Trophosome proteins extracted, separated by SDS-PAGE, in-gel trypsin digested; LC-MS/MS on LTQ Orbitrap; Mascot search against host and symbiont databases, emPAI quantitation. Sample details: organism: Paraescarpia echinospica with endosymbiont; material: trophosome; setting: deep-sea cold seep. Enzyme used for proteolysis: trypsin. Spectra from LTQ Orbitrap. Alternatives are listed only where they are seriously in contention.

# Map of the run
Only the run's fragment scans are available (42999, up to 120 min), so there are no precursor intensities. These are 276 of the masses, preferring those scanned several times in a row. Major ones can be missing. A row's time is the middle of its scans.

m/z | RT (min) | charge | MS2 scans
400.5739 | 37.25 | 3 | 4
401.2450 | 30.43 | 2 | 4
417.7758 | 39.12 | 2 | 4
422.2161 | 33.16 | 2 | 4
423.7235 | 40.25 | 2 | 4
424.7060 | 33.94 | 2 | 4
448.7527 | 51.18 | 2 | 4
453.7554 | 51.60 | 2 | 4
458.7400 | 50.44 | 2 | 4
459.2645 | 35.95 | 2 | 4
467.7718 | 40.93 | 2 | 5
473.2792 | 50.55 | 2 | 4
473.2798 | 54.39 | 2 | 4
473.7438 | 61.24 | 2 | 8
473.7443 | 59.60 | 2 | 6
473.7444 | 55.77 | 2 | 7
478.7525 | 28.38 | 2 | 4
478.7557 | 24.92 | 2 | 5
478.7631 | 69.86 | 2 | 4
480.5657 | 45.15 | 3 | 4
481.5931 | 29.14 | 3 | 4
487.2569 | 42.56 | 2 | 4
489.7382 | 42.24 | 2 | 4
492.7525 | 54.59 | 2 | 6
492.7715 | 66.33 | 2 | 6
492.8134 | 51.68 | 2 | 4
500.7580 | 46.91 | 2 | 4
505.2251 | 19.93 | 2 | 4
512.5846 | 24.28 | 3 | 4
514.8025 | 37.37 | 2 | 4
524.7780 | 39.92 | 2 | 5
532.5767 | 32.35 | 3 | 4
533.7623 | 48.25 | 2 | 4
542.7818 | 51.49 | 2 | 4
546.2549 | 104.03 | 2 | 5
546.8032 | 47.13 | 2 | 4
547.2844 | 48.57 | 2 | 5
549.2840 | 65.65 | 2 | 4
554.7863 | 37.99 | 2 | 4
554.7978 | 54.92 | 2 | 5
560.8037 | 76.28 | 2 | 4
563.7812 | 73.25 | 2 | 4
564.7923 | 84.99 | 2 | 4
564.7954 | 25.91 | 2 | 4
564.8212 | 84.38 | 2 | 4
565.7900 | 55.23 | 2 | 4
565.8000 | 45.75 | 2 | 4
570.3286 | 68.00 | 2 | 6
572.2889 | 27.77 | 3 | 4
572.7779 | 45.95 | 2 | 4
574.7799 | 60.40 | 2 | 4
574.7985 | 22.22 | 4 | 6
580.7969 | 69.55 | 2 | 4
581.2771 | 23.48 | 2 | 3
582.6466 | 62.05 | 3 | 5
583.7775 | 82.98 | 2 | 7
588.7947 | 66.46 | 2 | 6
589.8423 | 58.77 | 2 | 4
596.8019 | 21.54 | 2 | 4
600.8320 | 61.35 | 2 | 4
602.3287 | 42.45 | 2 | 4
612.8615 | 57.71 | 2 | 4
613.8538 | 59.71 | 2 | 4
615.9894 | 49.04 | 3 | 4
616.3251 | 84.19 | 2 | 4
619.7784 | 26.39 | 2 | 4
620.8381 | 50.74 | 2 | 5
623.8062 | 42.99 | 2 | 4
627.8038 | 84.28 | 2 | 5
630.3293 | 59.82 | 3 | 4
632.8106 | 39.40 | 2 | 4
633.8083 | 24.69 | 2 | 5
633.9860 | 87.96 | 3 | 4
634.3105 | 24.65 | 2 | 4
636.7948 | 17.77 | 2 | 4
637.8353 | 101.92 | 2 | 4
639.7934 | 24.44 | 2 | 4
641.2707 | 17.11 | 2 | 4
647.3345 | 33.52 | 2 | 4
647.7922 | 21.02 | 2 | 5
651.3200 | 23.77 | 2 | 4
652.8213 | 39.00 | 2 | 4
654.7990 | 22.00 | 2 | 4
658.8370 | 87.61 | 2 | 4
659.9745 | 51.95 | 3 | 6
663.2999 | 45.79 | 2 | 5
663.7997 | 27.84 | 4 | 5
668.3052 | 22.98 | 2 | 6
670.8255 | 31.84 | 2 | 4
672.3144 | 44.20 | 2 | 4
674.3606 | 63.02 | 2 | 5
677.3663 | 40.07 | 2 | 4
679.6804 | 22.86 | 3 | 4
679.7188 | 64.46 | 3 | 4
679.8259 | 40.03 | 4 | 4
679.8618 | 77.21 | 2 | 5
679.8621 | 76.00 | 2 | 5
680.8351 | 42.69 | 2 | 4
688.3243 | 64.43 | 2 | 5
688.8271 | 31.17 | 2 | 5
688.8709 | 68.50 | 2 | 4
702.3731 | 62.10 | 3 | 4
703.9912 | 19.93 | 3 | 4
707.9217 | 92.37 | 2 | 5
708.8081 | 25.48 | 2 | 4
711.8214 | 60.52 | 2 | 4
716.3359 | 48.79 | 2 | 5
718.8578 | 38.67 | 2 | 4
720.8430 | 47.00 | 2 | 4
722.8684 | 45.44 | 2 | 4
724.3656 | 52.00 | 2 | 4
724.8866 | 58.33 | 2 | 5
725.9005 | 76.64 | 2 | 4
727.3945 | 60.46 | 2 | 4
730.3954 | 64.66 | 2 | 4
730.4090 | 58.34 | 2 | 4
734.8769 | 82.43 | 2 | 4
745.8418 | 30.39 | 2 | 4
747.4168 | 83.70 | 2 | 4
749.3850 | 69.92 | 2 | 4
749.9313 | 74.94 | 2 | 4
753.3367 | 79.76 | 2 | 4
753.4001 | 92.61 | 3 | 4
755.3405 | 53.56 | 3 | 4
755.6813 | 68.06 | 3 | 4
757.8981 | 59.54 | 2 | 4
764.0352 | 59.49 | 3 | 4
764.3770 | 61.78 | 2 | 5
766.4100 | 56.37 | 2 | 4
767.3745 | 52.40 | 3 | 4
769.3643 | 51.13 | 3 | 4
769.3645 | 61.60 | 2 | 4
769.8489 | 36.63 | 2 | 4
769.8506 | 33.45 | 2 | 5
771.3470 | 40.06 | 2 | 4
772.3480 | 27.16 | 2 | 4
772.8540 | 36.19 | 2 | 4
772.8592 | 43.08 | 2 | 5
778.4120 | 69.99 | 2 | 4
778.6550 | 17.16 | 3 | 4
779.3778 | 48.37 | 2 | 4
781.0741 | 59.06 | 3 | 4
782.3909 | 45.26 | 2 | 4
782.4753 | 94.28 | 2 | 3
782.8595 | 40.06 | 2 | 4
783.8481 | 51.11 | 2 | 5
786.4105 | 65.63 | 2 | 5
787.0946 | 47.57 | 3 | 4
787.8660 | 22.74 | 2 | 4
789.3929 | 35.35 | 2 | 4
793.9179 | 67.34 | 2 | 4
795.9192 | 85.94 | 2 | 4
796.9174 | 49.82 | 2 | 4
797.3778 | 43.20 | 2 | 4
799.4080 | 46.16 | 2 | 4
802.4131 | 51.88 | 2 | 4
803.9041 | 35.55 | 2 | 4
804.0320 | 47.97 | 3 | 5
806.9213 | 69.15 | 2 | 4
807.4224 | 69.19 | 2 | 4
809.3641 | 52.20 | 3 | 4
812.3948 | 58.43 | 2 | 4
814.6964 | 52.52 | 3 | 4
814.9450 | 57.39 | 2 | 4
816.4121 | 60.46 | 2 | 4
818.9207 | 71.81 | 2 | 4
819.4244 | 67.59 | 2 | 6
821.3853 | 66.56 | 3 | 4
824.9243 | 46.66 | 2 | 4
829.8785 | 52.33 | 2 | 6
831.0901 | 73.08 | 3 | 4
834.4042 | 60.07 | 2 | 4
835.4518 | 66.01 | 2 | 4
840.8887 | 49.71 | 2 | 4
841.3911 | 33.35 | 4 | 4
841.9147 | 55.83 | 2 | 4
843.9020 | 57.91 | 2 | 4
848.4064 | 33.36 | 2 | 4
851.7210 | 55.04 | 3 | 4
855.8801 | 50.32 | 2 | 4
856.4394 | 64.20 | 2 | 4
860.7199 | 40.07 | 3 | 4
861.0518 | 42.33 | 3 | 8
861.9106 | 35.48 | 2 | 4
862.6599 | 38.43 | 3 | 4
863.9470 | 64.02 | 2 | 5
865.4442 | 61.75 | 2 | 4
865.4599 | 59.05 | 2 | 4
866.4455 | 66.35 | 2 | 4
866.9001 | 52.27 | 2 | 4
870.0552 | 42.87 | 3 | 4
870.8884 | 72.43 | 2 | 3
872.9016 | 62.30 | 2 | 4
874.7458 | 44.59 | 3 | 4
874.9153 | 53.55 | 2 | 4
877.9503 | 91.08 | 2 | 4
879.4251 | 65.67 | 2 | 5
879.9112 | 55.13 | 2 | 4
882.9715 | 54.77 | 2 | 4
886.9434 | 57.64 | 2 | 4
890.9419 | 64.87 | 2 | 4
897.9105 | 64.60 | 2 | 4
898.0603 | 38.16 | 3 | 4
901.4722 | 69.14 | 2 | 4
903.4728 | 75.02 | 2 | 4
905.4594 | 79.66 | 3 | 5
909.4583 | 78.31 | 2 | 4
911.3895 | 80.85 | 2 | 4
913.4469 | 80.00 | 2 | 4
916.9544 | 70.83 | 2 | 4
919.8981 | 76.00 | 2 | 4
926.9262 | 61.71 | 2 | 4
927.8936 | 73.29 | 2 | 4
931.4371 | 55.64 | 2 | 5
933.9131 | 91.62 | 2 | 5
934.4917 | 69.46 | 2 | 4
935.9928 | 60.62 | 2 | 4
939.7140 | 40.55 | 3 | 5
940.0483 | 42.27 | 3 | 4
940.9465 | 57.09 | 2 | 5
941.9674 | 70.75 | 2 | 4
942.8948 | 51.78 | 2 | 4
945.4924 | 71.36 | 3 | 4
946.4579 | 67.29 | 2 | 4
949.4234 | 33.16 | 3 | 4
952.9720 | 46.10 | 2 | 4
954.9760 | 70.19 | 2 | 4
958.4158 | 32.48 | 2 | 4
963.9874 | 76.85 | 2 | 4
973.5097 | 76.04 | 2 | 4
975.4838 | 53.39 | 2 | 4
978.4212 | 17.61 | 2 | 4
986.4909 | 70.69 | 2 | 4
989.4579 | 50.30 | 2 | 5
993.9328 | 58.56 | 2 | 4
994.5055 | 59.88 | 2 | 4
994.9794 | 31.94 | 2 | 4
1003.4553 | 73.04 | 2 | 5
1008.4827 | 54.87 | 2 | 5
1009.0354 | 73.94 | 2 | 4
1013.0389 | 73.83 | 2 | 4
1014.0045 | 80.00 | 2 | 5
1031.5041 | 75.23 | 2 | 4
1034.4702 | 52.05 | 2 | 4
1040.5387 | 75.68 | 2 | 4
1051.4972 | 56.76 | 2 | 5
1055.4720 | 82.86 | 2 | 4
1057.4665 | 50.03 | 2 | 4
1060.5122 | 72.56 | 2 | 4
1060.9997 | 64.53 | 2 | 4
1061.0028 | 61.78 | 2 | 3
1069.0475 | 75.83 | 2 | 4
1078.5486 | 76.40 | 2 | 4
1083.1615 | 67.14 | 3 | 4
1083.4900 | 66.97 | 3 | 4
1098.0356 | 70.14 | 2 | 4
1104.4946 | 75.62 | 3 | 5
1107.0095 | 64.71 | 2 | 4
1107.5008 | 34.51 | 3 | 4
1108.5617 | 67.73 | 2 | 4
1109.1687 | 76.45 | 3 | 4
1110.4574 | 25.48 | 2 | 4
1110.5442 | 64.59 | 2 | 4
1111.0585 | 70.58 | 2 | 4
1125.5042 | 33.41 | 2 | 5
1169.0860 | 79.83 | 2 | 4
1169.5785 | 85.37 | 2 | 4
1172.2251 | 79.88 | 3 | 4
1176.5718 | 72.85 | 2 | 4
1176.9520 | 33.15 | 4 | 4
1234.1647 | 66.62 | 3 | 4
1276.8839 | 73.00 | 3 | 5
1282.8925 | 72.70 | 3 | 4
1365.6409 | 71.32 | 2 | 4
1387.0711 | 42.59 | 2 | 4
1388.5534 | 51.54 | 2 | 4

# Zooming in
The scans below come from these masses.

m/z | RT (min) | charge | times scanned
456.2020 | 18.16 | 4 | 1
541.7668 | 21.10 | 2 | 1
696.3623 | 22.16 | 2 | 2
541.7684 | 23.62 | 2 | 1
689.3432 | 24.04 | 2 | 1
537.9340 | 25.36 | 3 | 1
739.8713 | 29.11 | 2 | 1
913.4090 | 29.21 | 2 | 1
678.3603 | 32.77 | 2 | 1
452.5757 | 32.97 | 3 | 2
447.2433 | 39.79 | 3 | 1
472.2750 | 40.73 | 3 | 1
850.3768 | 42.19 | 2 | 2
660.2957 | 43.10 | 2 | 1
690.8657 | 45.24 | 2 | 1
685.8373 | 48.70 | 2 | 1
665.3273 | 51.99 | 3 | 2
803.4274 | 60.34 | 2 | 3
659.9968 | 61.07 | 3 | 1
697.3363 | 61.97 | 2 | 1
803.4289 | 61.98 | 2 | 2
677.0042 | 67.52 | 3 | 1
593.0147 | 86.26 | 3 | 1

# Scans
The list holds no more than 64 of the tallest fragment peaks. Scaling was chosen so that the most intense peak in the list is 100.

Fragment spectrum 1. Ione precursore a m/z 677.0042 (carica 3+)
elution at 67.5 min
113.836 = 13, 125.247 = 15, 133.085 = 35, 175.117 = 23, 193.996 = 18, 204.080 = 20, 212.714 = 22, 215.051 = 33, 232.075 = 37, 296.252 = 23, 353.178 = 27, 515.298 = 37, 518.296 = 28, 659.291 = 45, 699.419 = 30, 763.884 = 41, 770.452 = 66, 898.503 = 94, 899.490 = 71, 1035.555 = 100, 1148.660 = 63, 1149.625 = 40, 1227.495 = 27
Ranked matches:
#1 AC(+57.02)DGVDYVLHQAALGSVPR via the M+1 peak - 90%
Fragment ions:
175.117  y1
204.080  a2
232.075  b2
515.298  y5
518.296  y10++
699.419  y7
770.452  y8
898.503  y9
1035.555  y10
1148.660  y11

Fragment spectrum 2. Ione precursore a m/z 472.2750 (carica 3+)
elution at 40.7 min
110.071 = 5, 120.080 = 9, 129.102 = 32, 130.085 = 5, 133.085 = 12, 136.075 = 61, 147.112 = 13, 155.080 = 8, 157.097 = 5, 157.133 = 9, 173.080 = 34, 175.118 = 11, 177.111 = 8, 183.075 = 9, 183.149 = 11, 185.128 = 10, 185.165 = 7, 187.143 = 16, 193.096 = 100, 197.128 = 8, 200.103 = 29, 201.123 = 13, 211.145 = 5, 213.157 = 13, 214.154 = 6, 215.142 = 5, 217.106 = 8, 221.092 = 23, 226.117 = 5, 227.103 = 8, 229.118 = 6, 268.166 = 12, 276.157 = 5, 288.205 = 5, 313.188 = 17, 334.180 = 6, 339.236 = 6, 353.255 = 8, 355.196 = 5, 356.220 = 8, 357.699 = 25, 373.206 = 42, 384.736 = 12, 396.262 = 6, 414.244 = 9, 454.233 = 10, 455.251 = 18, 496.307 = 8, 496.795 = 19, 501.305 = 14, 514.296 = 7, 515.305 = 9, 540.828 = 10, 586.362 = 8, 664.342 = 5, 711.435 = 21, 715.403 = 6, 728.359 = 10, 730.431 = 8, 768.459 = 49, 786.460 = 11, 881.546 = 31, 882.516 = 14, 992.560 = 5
Ranked matches:
#1 GYLAQLGPIKPEK via the M+1 peak - 99%
Fragment ions:
129.102  y1-H2O
130.085  y1-NH3
136.075  Y immonium
147.112  y1
155.080  internal-GP
157.133  internal-LA-CO
183.149  internal-PI-CO
185.128  internal-LA
193.096  a2
200.103  internal-AQ
211.145  internal-PI
221.092  b2
227.103  internal-PE
268.166  internal-LGP
276.157  y2
313.188  internal-LAQ
334.180  b3
339.236  internal-PIK
355.196  y3-H2O
356.220  y6++
373.206  y3
384.736  y7++
396.262  internal-GPIK
496.307  y9-H2O++
496.795  y9-NH3++
501.305  y4
540.828  y10++
711.435  y6
768.459  y7
881.546  y8
992.560  y9-NH3

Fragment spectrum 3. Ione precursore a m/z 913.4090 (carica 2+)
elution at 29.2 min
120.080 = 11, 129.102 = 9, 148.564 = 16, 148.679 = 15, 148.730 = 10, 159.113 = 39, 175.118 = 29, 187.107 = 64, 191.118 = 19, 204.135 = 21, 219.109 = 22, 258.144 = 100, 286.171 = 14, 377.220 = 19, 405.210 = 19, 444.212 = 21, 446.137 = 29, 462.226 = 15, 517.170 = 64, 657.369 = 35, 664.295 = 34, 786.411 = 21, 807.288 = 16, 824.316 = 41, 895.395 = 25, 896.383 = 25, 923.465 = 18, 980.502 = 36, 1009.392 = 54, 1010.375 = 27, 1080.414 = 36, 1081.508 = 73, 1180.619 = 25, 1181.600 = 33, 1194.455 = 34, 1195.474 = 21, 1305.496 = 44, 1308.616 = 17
Ranked matches:
#1 SVAFVQNAGQC(+57.02)SDEEGK - 99%
Fragment ions:
120.080  F immonium
129.102  y1-H2O
159.113  a2
187.107  b2
204.135  y2
258.144  b3
377.220  a4
405.210  b4
444.212  y4-H2O
462.226  y4
807.288  y7-NH3
824.316  y7
1009.392  y9
1080.414  y10
1194.455  y11
1305.496  y12-NH3

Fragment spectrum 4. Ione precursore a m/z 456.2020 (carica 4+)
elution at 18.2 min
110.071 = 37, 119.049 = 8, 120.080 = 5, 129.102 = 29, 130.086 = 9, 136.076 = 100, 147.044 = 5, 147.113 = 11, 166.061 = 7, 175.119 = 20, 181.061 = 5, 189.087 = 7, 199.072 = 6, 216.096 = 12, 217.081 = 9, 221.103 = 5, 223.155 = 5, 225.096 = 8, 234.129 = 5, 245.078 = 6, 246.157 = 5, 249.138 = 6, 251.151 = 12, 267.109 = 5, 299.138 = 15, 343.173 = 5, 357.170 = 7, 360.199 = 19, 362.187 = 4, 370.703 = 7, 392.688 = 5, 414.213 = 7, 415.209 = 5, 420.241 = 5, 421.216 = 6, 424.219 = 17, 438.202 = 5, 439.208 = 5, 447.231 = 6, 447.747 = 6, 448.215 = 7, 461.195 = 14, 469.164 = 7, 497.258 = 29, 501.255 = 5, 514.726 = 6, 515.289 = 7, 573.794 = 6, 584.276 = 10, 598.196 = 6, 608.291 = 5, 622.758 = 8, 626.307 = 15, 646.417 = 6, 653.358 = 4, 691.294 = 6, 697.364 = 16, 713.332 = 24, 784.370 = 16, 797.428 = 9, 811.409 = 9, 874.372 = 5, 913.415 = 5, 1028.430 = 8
Ranked matches:
#1 YYLHSEDEASEHNAR via the M+1 peak - 99%
Fragment ions:
110.071  H immonium
136.076  Y immonium
175.119  y1
189.087  internal-SE-CO
199.072  internal-SE-H2O
217.081  internal-SE
223.155  internal-LH-CO
225.096  internal-HS
245.078  internal-ED
246.157  y2
251.151  internal-LH
267.109  internal-EH
299.138  a2
343.173  y3-NH3
357.170  y6++
360.199  y3
392.688  y7++
414.213  internal-YLH
461.195  y12+++
469.164  internal-HSED
497.258  y4
514.726  y9++
608.291  y5-H2O
622.758  y11++
626.307  y5
691.294  y12++
713.332  y6
784.370  y7
913.415  y8
1028.430  y9

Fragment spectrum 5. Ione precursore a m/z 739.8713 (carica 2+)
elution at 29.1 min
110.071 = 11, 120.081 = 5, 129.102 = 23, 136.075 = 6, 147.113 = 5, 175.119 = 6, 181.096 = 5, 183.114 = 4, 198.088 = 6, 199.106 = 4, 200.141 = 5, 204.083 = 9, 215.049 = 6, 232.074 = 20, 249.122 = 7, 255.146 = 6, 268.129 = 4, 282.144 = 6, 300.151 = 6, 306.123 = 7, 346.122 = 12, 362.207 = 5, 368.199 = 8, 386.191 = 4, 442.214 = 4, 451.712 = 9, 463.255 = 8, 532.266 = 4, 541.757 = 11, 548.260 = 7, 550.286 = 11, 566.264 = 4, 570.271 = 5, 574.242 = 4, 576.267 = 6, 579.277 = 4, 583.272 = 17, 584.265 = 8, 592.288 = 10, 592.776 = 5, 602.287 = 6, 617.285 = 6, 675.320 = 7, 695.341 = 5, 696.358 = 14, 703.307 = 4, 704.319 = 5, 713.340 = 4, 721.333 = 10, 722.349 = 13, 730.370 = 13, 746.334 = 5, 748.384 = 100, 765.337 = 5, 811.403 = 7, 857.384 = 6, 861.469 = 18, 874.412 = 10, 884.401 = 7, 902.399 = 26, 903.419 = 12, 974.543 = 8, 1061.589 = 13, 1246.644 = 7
Ranked matches:
#1 AC(+57.02)GQSLIPTSTGSAK via the M+1 peak - 99%
Fragment ions:
129.102  y1-H2O
147.113  y1
200.141  y2-H2O
204.083  a2
232.074  b2
362.207  y4
463.255  y5
532.266  y6-H2O
550.286  y6
695.341  y14-NH3++
713.340  b7-NH3
730.370  b7
748.384  y8
861.469  y9
974.543  y10
1061.589  y11
1246.644  y13

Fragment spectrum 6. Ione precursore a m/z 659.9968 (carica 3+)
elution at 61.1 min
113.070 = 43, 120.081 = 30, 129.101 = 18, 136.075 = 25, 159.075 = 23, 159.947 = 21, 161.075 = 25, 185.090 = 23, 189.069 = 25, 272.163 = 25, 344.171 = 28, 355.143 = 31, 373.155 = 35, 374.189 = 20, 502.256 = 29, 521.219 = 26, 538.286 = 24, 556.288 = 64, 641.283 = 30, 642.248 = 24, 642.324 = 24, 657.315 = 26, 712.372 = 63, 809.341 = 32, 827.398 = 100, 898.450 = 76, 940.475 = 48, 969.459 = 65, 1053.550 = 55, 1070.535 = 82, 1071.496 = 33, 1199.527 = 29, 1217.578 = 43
Ranked matches:
#1 GMTTVTGLFTAADGVGASGHK - 90%
Fragment ions:
120.081  F immonium
129.101  y1-H2O
159.075  internal-TG
161.075  a2
189.069  b2
373.155  b4-H2O
556.288  y6
657.315  y14-NH3++
712.372  y8
827.398  y9
898.450  y10
969.459  y11
1070.535  y12
1217.578  y13

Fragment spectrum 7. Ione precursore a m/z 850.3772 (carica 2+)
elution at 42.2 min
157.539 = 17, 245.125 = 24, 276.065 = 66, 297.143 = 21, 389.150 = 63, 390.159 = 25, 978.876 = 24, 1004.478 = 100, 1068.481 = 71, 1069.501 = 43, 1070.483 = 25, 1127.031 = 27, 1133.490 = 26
Ranked matches:
#1 C(+57.02)DILEPATM(+15.99)QGYER via the M+1 peak - 60%
#2 something unlisted - 40%
Fragment ions:
276.065  b2
389.150  b3
1004.478  y9-CH4SO
1068.481  y9

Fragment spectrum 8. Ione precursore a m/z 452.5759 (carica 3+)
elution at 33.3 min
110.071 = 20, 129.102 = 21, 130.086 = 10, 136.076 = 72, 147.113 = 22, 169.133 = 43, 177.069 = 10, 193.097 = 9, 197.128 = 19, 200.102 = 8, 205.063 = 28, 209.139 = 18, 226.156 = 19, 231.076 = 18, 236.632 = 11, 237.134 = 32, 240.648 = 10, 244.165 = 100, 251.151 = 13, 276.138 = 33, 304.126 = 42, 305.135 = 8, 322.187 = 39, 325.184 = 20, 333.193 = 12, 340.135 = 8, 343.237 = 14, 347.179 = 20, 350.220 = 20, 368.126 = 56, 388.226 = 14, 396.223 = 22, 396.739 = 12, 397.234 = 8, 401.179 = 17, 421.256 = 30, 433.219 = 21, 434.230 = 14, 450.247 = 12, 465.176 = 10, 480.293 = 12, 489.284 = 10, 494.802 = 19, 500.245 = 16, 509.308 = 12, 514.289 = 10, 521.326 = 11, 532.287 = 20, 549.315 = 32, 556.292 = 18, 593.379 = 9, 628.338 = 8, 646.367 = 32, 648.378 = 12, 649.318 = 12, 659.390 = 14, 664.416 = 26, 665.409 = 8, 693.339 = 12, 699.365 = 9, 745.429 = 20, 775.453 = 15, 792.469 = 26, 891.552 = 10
Ranked matches:
#1 M(+15.99)GYPVQAIHVPK - 99%
Fragment ions:
110.071  H immonium
129.102  y1-H2O
130.086  y1-NH3
136.076  Y immonium
147.113  y1
177.069  a2
205.063  b2
226.156  y2-H2O
240.648  y4++
244.165  y2
304.126  b3-CH4SO
322.187  internal-AIH
325.184  internal-PVQ
340.135  a3
343.237  y3
350.220  internal-IHV
368.126  b3
388.226  y7-NH3++
396.223  internal-PVQA
396.739  y7++
401.179  b4-CH4SO
421.256  internal-AIHV
450.247  internal-QAIH
465.176  b4
480.293  y4
494.802  y9++
509.308  internal-PVQAI
593.379  y5
646.367  internal-PVQAIH
664.416  y6
775.453  y7-NH3
792.469  y7
891.552  y8

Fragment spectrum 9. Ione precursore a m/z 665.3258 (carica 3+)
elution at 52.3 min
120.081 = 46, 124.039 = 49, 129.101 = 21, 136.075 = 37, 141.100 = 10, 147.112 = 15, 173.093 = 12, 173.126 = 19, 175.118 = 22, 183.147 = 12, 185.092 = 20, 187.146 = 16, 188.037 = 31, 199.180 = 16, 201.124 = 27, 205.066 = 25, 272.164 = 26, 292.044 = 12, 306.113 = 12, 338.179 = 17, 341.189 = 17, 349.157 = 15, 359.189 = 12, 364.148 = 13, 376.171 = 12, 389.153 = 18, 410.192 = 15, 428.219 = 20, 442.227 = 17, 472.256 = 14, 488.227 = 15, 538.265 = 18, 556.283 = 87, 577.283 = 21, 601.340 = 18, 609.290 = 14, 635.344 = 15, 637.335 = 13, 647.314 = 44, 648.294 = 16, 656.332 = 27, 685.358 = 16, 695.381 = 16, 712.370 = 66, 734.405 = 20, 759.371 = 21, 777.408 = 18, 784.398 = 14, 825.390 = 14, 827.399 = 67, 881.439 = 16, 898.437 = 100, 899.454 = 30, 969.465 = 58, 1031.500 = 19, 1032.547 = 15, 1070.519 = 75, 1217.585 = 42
Relative to scan 6, the neutral mass is about 15.99 Da heavier. The peaks in common include scan 6's y6, y8, y9, y10, y11, y12 and y13.
Ranked matches:
#1 GM(+15.99)TTVTGLFTAADGVGASGHK - 99%
Fragment ions:
120.081  F immonium
129.101  y1-H2O
147.112  y1
173.093  internal-TA
201.124  internal-TV
205.066  b2
306.113  b3
341.189  y3
359.189  internal-TVTG
389.153  b4-H2O
428.219  y4
442.227  b5-CH4SO
538.265  y6-H2O
556.283  y6
609.290  y13++
637.335  y7-H2O
712.370  y8
759.371  b8-H2O
827.399  y9
898.437  y10
969.465  y11
1070.519  y12
1217.585  y13

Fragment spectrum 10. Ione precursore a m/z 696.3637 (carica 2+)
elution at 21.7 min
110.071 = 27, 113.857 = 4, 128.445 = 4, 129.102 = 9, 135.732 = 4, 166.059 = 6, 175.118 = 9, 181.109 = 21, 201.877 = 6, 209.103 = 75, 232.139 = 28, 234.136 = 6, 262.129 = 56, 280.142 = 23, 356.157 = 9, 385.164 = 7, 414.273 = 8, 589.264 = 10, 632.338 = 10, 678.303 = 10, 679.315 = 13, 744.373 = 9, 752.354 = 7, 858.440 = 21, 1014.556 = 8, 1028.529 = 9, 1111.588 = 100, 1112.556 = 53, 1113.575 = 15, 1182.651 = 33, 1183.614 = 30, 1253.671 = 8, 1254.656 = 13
Ranked matches:
#1 HAAPGVGVINAGDGR via the M+1 peak - 99%
Fragment ions:
110.071  H immonium
175.118  y1
181.109  a2
209.103  b2
232.139  y2
262.129  b3-H2O
280.142  b3
589.264  y6
858.440  y9
1111.588  y12
1253.671  y14

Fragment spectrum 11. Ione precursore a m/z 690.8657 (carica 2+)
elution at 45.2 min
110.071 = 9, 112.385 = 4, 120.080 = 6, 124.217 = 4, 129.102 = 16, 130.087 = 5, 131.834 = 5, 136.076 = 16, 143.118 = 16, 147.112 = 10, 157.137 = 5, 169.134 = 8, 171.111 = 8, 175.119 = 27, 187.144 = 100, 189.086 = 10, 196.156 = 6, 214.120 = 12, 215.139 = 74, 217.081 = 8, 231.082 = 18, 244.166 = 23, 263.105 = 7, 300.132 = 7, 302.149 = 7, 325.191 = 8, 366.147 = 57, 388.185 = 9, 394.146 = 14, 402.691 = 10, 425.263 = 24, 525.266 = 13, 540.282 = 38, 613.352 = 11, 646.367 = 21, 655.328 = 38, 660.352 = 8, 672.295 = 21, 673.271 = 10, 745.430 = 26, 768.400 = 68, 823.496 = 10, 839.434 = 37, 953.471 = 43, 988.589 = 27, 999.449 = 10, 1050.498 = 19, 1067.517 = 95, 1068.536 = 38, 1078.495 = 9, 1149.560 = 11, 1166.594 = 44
Ranked matches:
#1 TLVNNALDDLHR - 99%
Fragment ions:
110.071  H immonium
175.119  y1
187.144  a2
214.120  internal-VN
215.139  b2
300.132  internal-NNA
425.263  y3
525.266  b5-NH3
540.282  y4
655.328  y5
768.400  y6
839.434  y7
953.471  y8
1050.498  y9-NH3
1067.517  y9
1149.560  y10-NH3
1166.594  y10

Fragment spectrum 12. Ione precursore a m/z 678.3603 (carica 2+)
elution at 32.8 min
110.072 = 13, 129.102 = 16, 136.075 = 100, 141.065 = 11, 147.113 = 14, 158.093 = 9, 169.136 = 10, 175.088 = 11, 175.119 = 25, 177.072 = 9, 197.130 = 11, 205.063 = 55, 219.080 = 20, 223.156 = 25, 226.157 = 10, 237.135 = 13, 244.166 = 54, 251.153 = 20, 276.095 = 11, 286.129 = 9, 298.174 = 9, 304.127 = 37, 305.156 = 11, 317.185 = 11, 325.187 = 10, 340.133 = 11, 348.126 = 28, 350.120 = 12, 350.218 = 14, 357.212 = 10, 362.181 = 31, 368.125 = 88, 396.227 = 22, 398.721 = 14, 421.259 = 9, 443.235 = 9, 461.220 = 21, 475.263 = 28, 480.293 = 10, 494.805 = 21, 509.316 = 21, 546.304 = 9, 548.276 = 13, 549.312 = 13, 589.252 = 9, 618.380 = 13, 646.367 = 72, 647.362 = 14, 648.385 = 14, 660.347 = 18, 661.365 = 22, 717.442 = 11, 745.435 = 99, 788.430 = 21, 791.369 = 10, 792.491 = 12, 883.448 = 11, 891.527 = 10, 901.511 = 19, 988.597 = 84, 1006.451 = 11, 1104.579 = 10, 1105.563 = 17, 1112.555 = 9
The same neutral mass as scan 8, at another charge. Shared peaks include that scan's b2, b3, y1, y2, y4 and y9++.
Ranked matches:
#1 M(+15.99)GYPVQAIHVPK - 98%
Fragment ions:
110.072  H immonium
129.102  y1-H2O
136.075  Y immonium
141.065  b2-CH4SO
147.113  y1
177.072  a2
205.063  b2
226.157  y2-H2O
244.166  y2
304.127  b3-CH4SO
325.187  internal-PVQ
340.133  a3
350.120  b3-H2O
350.218  internal-IHV
368.125  b3
396.227  internal-PVQA
421.259  internal-AIHV
480.293  y4
494.805  y9++
548.276  b10-NH3++
646.367  internal-PVQAIH
891.527  y8
988.597  y9
1112.555  b10

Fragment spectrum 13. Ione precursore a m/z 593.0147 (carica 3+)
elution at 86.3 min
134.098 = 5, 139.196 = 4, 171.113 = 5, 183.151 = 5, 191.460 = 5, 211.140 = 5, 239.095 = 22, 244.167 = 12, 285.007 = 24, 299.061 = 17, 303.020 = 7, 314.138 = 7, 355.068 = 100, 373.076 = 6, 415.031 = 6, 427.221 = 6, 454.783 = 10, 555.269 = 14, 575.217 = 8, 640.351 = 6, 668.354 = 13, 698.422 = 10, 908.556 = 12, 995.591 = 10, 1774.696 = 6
Ranked matches:
#1 LGAPSELISPLVQNLPK via the M+1 peak - 90%
Fragment ions:
171.113  b2
244.167  y2
314.138  internal-PSE
427.221  internal-PSEL
454.783  y8++
668.354  b7
698.422  y6
908.556  y8
995.591  y9

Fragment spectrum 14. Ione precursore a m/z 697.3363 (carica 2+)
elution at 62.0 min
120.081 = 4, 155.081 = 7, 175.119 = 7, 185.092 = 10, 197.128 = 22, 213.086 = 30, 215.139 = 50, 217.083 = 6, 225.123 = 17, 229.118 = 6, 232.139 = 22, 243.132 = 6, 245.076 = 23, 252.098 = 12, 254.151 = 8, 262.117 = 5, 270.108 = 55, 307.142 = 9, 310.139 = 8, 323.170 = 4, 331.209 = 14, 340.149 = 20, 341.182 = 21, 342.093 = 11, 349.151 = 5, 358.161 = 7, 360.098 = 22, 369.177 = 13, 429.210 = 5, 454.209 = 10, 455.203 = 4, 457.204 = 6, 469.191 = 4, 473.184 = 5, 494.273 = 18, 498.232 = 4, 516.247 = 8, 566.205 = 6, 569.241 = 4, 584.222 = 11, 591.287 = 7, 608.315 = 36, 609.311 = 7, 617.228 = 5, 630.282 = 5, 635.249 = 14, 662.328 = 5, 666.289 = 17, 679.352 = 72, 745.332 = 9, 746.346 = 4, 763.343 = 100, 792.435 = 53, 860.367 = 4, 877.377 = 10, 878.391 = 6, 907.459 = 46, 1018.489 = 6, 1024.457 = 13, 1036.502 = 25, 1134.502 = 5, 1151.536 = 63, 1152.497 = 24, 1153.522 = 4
Ranked matches:
#1 ELDEDLANYVGR - 99%
Fragment ions:
175.119  y1
215.139  a2
217.083  internal-DE-CO
225.123  b2-H2O
229.118  internal-LD
232.139  y2
243.132  b2
245.076  internal-DE
331.209  y3
340.149  b3-H2O
349.151  internal-ANY
358.161  b3
469.191  b4-H2O
494.273  y4
584.222  b5-H2O
591.287  y5-NH3
608.315  y5
662.328  y6-NH3
679.352  y6
792.435  y7
907.459  y8
1018.489  y9-H2O
1036.502  y9
1134.502  y10-NH3
1151.536  y10

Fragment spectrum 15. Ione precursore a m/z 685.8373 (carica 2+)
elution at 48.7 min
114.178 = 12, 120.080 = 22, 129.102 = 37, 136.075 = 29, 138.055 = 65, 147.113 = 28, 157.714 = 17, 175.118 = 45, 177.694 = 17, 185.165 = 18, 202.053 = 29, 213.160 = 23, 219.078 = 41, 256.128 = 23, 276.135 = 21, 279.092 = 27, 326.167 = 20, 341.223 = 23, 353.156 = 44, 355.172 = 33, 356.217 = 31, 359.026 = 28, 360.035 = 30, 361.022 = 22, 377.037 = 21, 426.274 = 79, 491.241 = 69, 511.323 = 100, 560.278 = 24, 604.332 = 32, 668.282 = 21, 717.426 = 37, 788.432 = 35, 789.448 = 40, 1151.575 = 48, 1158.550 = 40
Ranked matches:
#1 AM(+15.99)TDFALIGEGTK via the M+1 peak - 80%
#2 something unlisted - 20%
Fragment ions:
120.080  F immonium
129.102  y1-H2O
147.113  y1
219.078  b2
256.128  b3-CH4SO
491.241  y5
604.332  y6
717.426  y7
1151.575  y11

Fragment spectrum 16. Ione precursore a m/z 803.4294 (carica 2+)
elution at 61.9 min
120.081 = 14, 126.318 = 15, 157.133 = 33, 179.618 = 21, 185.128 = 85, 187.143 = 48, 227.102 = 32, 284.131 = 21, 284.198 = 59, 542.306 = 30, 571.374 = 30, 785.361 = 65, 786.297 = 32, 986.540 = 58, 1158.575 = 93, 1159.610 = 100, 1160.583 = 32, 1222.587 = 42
Ranked matches:
#1 AIVVPEINYGQM(+15.99)VR via the M+1 peak - 60%
#2 something unlisted - 40%
Fragment ions:
157.133  a2
185.128  b2
284.198  b3
542.306  y5-CH4SO
1222.587  y10

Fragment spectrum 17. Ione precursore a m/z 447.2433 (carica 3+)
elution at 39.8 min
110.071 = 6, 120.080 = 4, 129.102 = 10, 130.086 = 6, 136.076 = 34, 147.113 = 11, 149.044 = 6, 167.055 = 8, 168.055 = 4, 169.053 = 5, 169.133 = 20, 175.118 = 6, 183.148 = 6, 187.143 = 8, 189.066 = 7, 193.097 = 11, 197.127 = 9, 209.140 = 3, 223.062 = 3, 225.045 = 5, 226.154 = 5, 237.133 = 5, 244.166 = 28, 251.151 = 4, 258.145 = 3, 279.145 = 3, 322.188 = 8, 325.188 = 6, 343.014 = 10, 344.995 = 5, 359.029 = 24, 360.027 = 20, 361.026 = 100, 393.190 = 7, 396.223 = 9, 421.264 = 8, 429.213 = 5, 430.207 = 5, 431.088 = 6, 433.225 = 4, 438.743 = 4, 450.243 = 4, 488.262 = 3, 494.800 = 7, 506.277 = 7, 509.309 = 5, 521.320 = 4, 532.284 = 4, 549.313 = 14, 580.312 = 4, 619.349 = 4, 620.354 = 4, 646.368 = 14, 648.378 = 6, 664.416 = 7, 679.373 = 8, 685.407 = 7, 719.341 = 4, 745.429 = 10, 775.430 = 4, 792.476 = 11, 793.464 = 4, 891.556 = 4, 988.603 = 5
Compared with scan 8, the neutral mass is about 16.00 Da lighter. Recurring here: that scan's y1, y2, y6, y7, y8 and y9++. Moved by the same mass: scan 8's b2 to 189.066.
Ranked matches:
#1 MGYPVQAIHVPK - 99%
Fragment ions:
110.071  H immonium
129.102  y1-H2O
130.086  y1-NH3
136.076  Y immonium
147.113  y1
189.066  b2
226.154  y2-H2O
244.166  y2
322.188  internal-AIH
325.188  internal-PVQ
396.223  internal-PVQA
494.800  y9++
509.309  internal-PVQAI
646.368  internal-PVQAIH
664.416  y6
792.476  y7
891.556  y8
988.603  y9

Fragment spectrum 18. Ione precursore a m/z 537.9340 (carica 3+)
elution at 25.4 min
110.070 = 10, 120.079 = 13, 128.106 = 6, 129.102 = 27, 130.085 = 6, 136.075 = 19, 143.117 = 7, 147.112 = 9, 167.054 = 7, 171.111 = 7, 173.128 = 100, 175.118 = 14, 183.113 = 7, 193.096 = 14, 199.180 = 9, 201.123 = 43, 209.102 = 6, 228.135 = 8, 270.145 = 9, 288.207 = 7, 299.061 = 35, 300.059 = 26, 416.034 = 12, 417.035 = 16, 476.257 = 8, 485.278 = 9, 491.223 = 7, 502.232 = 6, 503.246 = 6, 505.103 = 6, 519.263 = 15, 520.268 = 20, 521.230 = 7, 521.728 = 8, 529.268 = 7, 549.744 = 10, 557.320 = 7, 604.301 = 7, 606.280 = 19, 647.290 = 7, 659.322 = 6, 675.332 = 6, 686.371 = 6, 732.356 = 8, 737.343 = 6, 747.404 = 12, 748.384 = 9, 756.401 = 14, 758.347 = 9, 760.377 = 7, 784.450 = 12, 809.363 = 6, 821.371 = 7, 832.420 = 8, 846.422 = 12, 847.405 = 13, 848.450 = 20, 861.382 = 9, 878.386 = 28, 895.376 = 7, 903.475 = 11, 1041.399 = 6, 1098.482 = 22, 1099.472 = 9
Ranked matches:
#1 TVSIIGYGSQGHAHAN - 90%
Fragment ions:
110.070  H immonium
136.075  Y immonium
173.128  a2
183.113  b2-H2O
201.123  b2
270.145  b3-H2O
521.230  y10++
521.728  y10++ isotope
549.744  y11++
606.280  y6
821.371  y8
861.382  y9-NH3
878.386  y9
1098.482  y11

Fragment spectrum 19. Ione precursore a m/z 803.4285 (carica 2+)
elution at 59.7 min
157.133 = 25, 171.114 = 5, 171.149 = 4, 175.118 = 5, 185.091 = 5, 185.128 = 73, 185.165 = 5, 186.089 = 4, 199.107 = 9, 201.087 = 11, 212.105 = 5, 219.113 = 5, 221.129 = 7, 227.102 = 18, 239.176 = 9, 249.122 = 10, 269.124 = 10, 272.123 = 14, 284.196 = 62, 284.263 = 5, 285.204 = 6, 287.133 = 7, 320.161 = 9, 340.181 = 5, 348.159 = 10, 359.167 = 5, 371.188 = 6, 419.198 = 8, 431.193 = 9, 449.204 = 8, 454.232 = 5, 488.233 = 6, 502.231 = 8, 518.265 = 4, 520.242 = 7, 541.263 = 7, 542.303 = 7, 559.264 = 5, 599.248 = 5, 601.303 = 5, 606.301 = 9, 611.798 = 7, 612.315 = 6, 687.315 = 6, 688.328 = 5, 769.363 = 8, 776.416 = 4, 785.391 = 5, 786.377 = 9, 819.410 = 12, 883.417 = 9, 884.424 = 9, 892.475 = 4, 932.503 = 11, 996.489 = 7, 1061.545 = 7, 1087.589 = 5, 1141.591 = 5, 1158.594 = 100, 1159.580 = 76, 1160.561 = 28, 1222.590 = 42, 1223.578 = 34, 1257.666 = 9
Ranked matches:
#1 AIVVPEINYGQM(+15.99)VR via the M+1 peak - 99%
Fragment ions:
157.133  a2
175.118  y1
185.128  b2
284.196  b3
454.232  internal-PEIN
520.242  internal-EINY
542.303  y5-CH4SO
606.301  y5
611.798  y10++
769.363  y6
819.410  y7-CH4SO
996.489  y8
1158.594  y10-CH4SO
1222.590  y10

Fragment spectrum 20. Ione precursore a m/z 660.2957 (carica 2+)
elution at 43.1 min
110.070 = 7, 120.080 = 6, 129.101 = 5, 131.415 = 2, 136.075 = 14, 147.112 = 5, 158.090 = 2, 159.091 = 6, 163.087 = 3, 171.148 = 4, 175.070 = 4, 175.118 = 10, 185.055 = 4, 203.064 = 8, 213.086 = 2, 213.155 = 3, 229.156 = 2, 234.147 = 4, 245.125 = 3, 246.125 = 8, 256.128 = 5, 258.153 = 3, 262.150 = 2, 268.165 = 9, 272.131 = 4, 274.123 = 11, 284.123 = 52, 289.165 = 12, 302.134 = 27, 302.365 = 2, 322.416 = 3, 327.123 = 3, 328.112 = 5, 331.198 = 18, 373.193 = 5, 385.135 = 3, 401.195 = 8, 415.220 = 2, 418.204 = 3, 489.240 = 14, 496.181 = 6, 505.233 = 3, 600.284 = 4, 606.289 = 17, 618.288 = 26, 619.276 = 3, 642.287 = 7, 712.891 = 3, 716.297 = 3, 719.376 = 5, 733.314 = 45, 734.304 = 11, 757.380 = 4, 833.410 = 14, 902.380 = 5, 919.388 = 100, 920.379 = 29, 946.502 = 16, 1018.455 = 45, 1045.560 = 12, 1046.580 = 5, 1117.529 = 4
Ranked matches:
#1 DSVVWDEAENR - 99%
Fragment ions:
158.090  y1-NH3
159.091  W immonium
175.070  a2
175.118  y1
185.055  b2-H2O
203.064  b2
272.131  y2-NH3
284.123  b3-H2O
289.165  y2
302.134  b3
401.195  b4
418.204  y3
489.240  y4
600.284  y5-H2O
618.288  y5
716.297  y6-NH3
733.314  y6
902.380  b8
919.388  y7
1018.455  y8
1117.529  y9

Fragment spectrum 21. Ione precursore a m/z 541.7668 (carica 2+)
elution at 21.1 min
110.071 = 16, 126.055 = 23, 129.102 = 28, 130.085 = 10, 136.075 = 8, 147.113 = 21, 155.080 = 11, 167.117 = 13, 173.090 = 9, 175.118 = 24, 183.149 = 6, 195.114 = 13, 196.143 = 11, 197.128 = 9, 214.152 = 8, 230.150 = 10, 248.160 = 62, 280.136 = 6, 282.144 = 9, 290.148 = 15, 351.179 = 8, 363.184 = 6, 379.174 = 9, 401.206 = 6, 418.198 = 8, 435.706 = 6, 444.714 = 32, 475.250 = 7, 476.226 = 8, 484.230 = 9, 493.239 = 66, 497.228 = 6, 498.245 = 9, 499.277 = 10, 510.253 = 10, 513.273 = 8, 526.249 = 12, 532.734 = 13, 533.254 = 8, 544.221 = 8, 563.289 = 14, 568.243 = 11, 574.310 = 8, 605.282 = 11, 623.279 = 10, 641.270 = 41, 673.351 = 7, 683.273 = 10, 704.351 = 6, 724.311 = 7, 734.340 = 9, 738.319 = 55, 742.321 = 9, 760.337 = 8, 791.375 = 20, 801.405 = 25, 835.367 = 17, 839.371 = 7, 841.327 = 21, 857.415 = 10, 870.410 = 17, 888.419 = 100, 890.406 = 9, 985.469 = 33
Ranked matches:
#1 PPPGSHFDTK - 99%
Fragment ions:
110.071  H immonium
129.102  y1-H2O
130.085  y1-NH3
147.113  y1
155.080  internal-PG
167.117  a2
195.114  b2
230.150  y2-H2O
248.160  y2
363.184  y3
379.174  internal-PGSH
418.198  b8++
435.706  y8-H2O++
444.714  y8++
476.226  internal-PPGSH
484.230  y9-H2O++
493.239  y9++
510.253  y4
533.254  p-NH3++
641.270  internal-PGSHFD
734.340  y6
791.375  y7
835.367  b8
870.410  y8-H2O
888.419  y8
985.469  y9

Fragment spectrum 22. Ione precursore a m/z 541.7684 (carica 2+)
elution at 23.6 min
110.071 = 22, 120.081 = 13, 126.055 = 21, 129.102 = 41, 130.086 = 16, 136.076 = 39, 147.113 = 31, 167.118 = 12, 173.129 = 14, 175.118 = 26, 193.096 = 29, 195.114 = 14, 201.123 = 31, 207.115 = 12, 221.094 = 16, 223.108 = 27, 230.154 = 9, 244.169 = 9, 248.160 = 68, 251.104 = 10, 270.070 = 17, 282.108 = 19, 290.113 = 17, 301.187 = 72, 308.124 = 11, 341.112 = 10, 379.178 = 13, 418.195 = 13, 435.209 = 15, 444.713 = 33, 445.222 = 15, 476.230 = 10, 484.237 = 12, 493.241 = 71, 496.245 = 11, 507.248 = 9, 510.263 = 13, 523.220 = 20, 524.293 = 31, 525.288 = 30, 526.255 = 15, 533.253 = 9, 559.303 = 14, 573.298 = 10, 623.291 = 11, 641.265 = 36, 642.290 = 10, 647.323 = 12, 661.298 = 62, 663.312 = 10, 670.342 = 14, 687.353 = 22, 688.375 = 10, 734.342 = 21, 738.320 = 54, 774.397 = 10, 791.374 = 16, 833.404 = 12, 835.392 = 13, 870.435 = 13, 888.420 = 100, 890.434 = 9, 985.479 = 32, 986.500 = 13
The same precursor as scan 21, but 3 min later. The peaks in common include scan 21's y2, y4, y6, y7, y8, y8++, y9 and y9++.
Ranked matches:
#1 PPPGSHFDTK - 99%
Fragment ions:
110.071  H immonium
120.081  F immonium
129.102  y1-H2O
130.086  y1-NH3
147.113  y1
167.118  a2
195.114  b2
230.154  y2-H2O
248.160  y2
418.195  b8++
444.713  y8++
476.230  internal-PPGSH
484.237  y9-H2O++
493.241  y9++
510.263  y4
533.253  p-NH3++
623.291  internal-PPGSHF
641.265  internal-PGSHFD
647.323  y5
734.342  y6
791.374  y7
888.420  y8
985.479  y9

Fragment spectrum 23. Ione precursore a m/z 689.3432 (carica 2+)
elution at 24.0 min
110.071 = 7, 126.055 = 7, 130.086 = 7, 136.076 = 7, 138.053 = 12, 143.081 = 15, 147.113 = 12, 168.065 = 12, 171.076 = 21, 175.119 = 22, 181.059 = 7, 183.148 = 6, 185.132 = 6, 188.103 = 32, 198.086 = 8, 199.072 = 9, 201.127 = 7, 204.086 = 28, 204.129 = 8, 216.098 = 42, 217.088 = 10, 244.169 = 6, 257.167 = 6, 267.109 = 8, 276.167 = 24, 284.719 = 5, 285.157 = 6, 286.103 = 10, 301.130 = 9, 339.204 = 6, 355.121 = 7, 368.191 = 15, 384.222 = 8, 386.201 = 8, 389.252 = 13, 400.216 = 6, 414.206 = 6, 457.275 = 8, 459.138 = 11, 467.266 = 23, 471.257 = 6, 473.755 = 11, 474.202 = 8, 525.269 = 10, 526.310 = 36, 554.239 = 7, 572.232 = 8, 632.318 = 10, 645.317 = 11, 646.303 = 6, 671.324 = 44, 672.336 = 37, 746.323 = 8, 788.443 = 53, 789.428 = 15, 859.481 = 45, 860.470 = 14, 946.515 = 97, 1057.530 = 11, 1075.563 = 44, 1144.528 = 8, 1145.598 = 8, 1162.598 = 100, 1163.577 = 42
Ranked matches:
#1 NTSESAVYHLTR - 99%
Fragment ions:
110.071  H immonium
136.076  Y immonium
175.119  y1
188.103  a2
198.086  b2-H2O
199.072  b2-NH3
216.098  b2
276.167  y2
286.103  b3-NH3
301.130  internal-YH
389.252  y3
473.755  y8++
526.310  y4
572.232  b6-H2O
632.318  y11++
788.443  y6
859.481  y7
946.515  y8
1057.530  y9-H2O
1075.563  y9
1162.598  y10

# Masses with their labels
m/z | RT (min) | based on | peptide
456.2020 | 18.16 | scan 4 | YYLHSEDEASEHNAR via the M+1 peak
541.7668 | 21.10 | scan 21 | PPPGSHFDTK
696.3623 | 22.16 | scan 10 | HAAPGVGVINAGDGR via the M+1 peak
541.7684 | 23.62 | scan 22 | PPPGSHFDTK
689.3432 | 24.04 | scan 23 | NTSESAVYHLTR
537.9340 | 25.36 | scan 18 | TVSIIGYGSQGHAHAN
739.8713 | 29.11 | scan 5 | AC(+57.02)GQSLIPTSTGSAK via the M+1 peak
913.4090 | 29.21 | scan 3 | SVAFVQNAGQC(+57.02)SDEEGK
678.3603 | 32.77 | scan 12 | M(+15.99)GYPVQAIHVPK
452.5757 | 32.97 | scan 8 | M(+15.99)GYPVQAIHVPK
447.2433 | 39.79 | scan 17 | MGYPVQAIHVPK
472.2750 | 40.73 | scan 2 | GYLAQLGPIKPEK via the M+1 peak
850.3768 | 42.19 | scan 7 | C(+57.02)DILEPATM(+15.99)QGYER via the M+1 peak (uncertain)
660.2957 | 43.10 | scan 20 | DSVVWDEAENR
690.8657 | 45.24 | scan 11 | TLVNNALDDLHR
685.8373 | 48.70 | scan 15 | AM(+15.99)TDFALIGEGTK via the M+1 peak (uncertain)
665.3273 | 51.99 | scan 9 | GM(+15.99)TTVTGLFTAADGVGASGHK
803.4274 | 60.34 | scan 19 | AIVVPEINYGQM(+15.99)VR via the M+1 peak
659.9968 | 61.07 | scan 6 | GMTTVTGLFTAADGVGASGHK
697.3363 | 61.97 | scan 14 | ELDEDLANYVGR
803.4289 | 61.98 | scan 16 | AIVVPEINYGQM(+15.99)VR via the M+1 peak (uncertain)
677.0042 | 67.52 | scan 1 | AC(+57.02)DGVDYVLHQAALGSVPR via the M+1 peak
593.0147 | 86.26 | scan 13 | LGAPSELISPLVQNLPK via the M+1 peak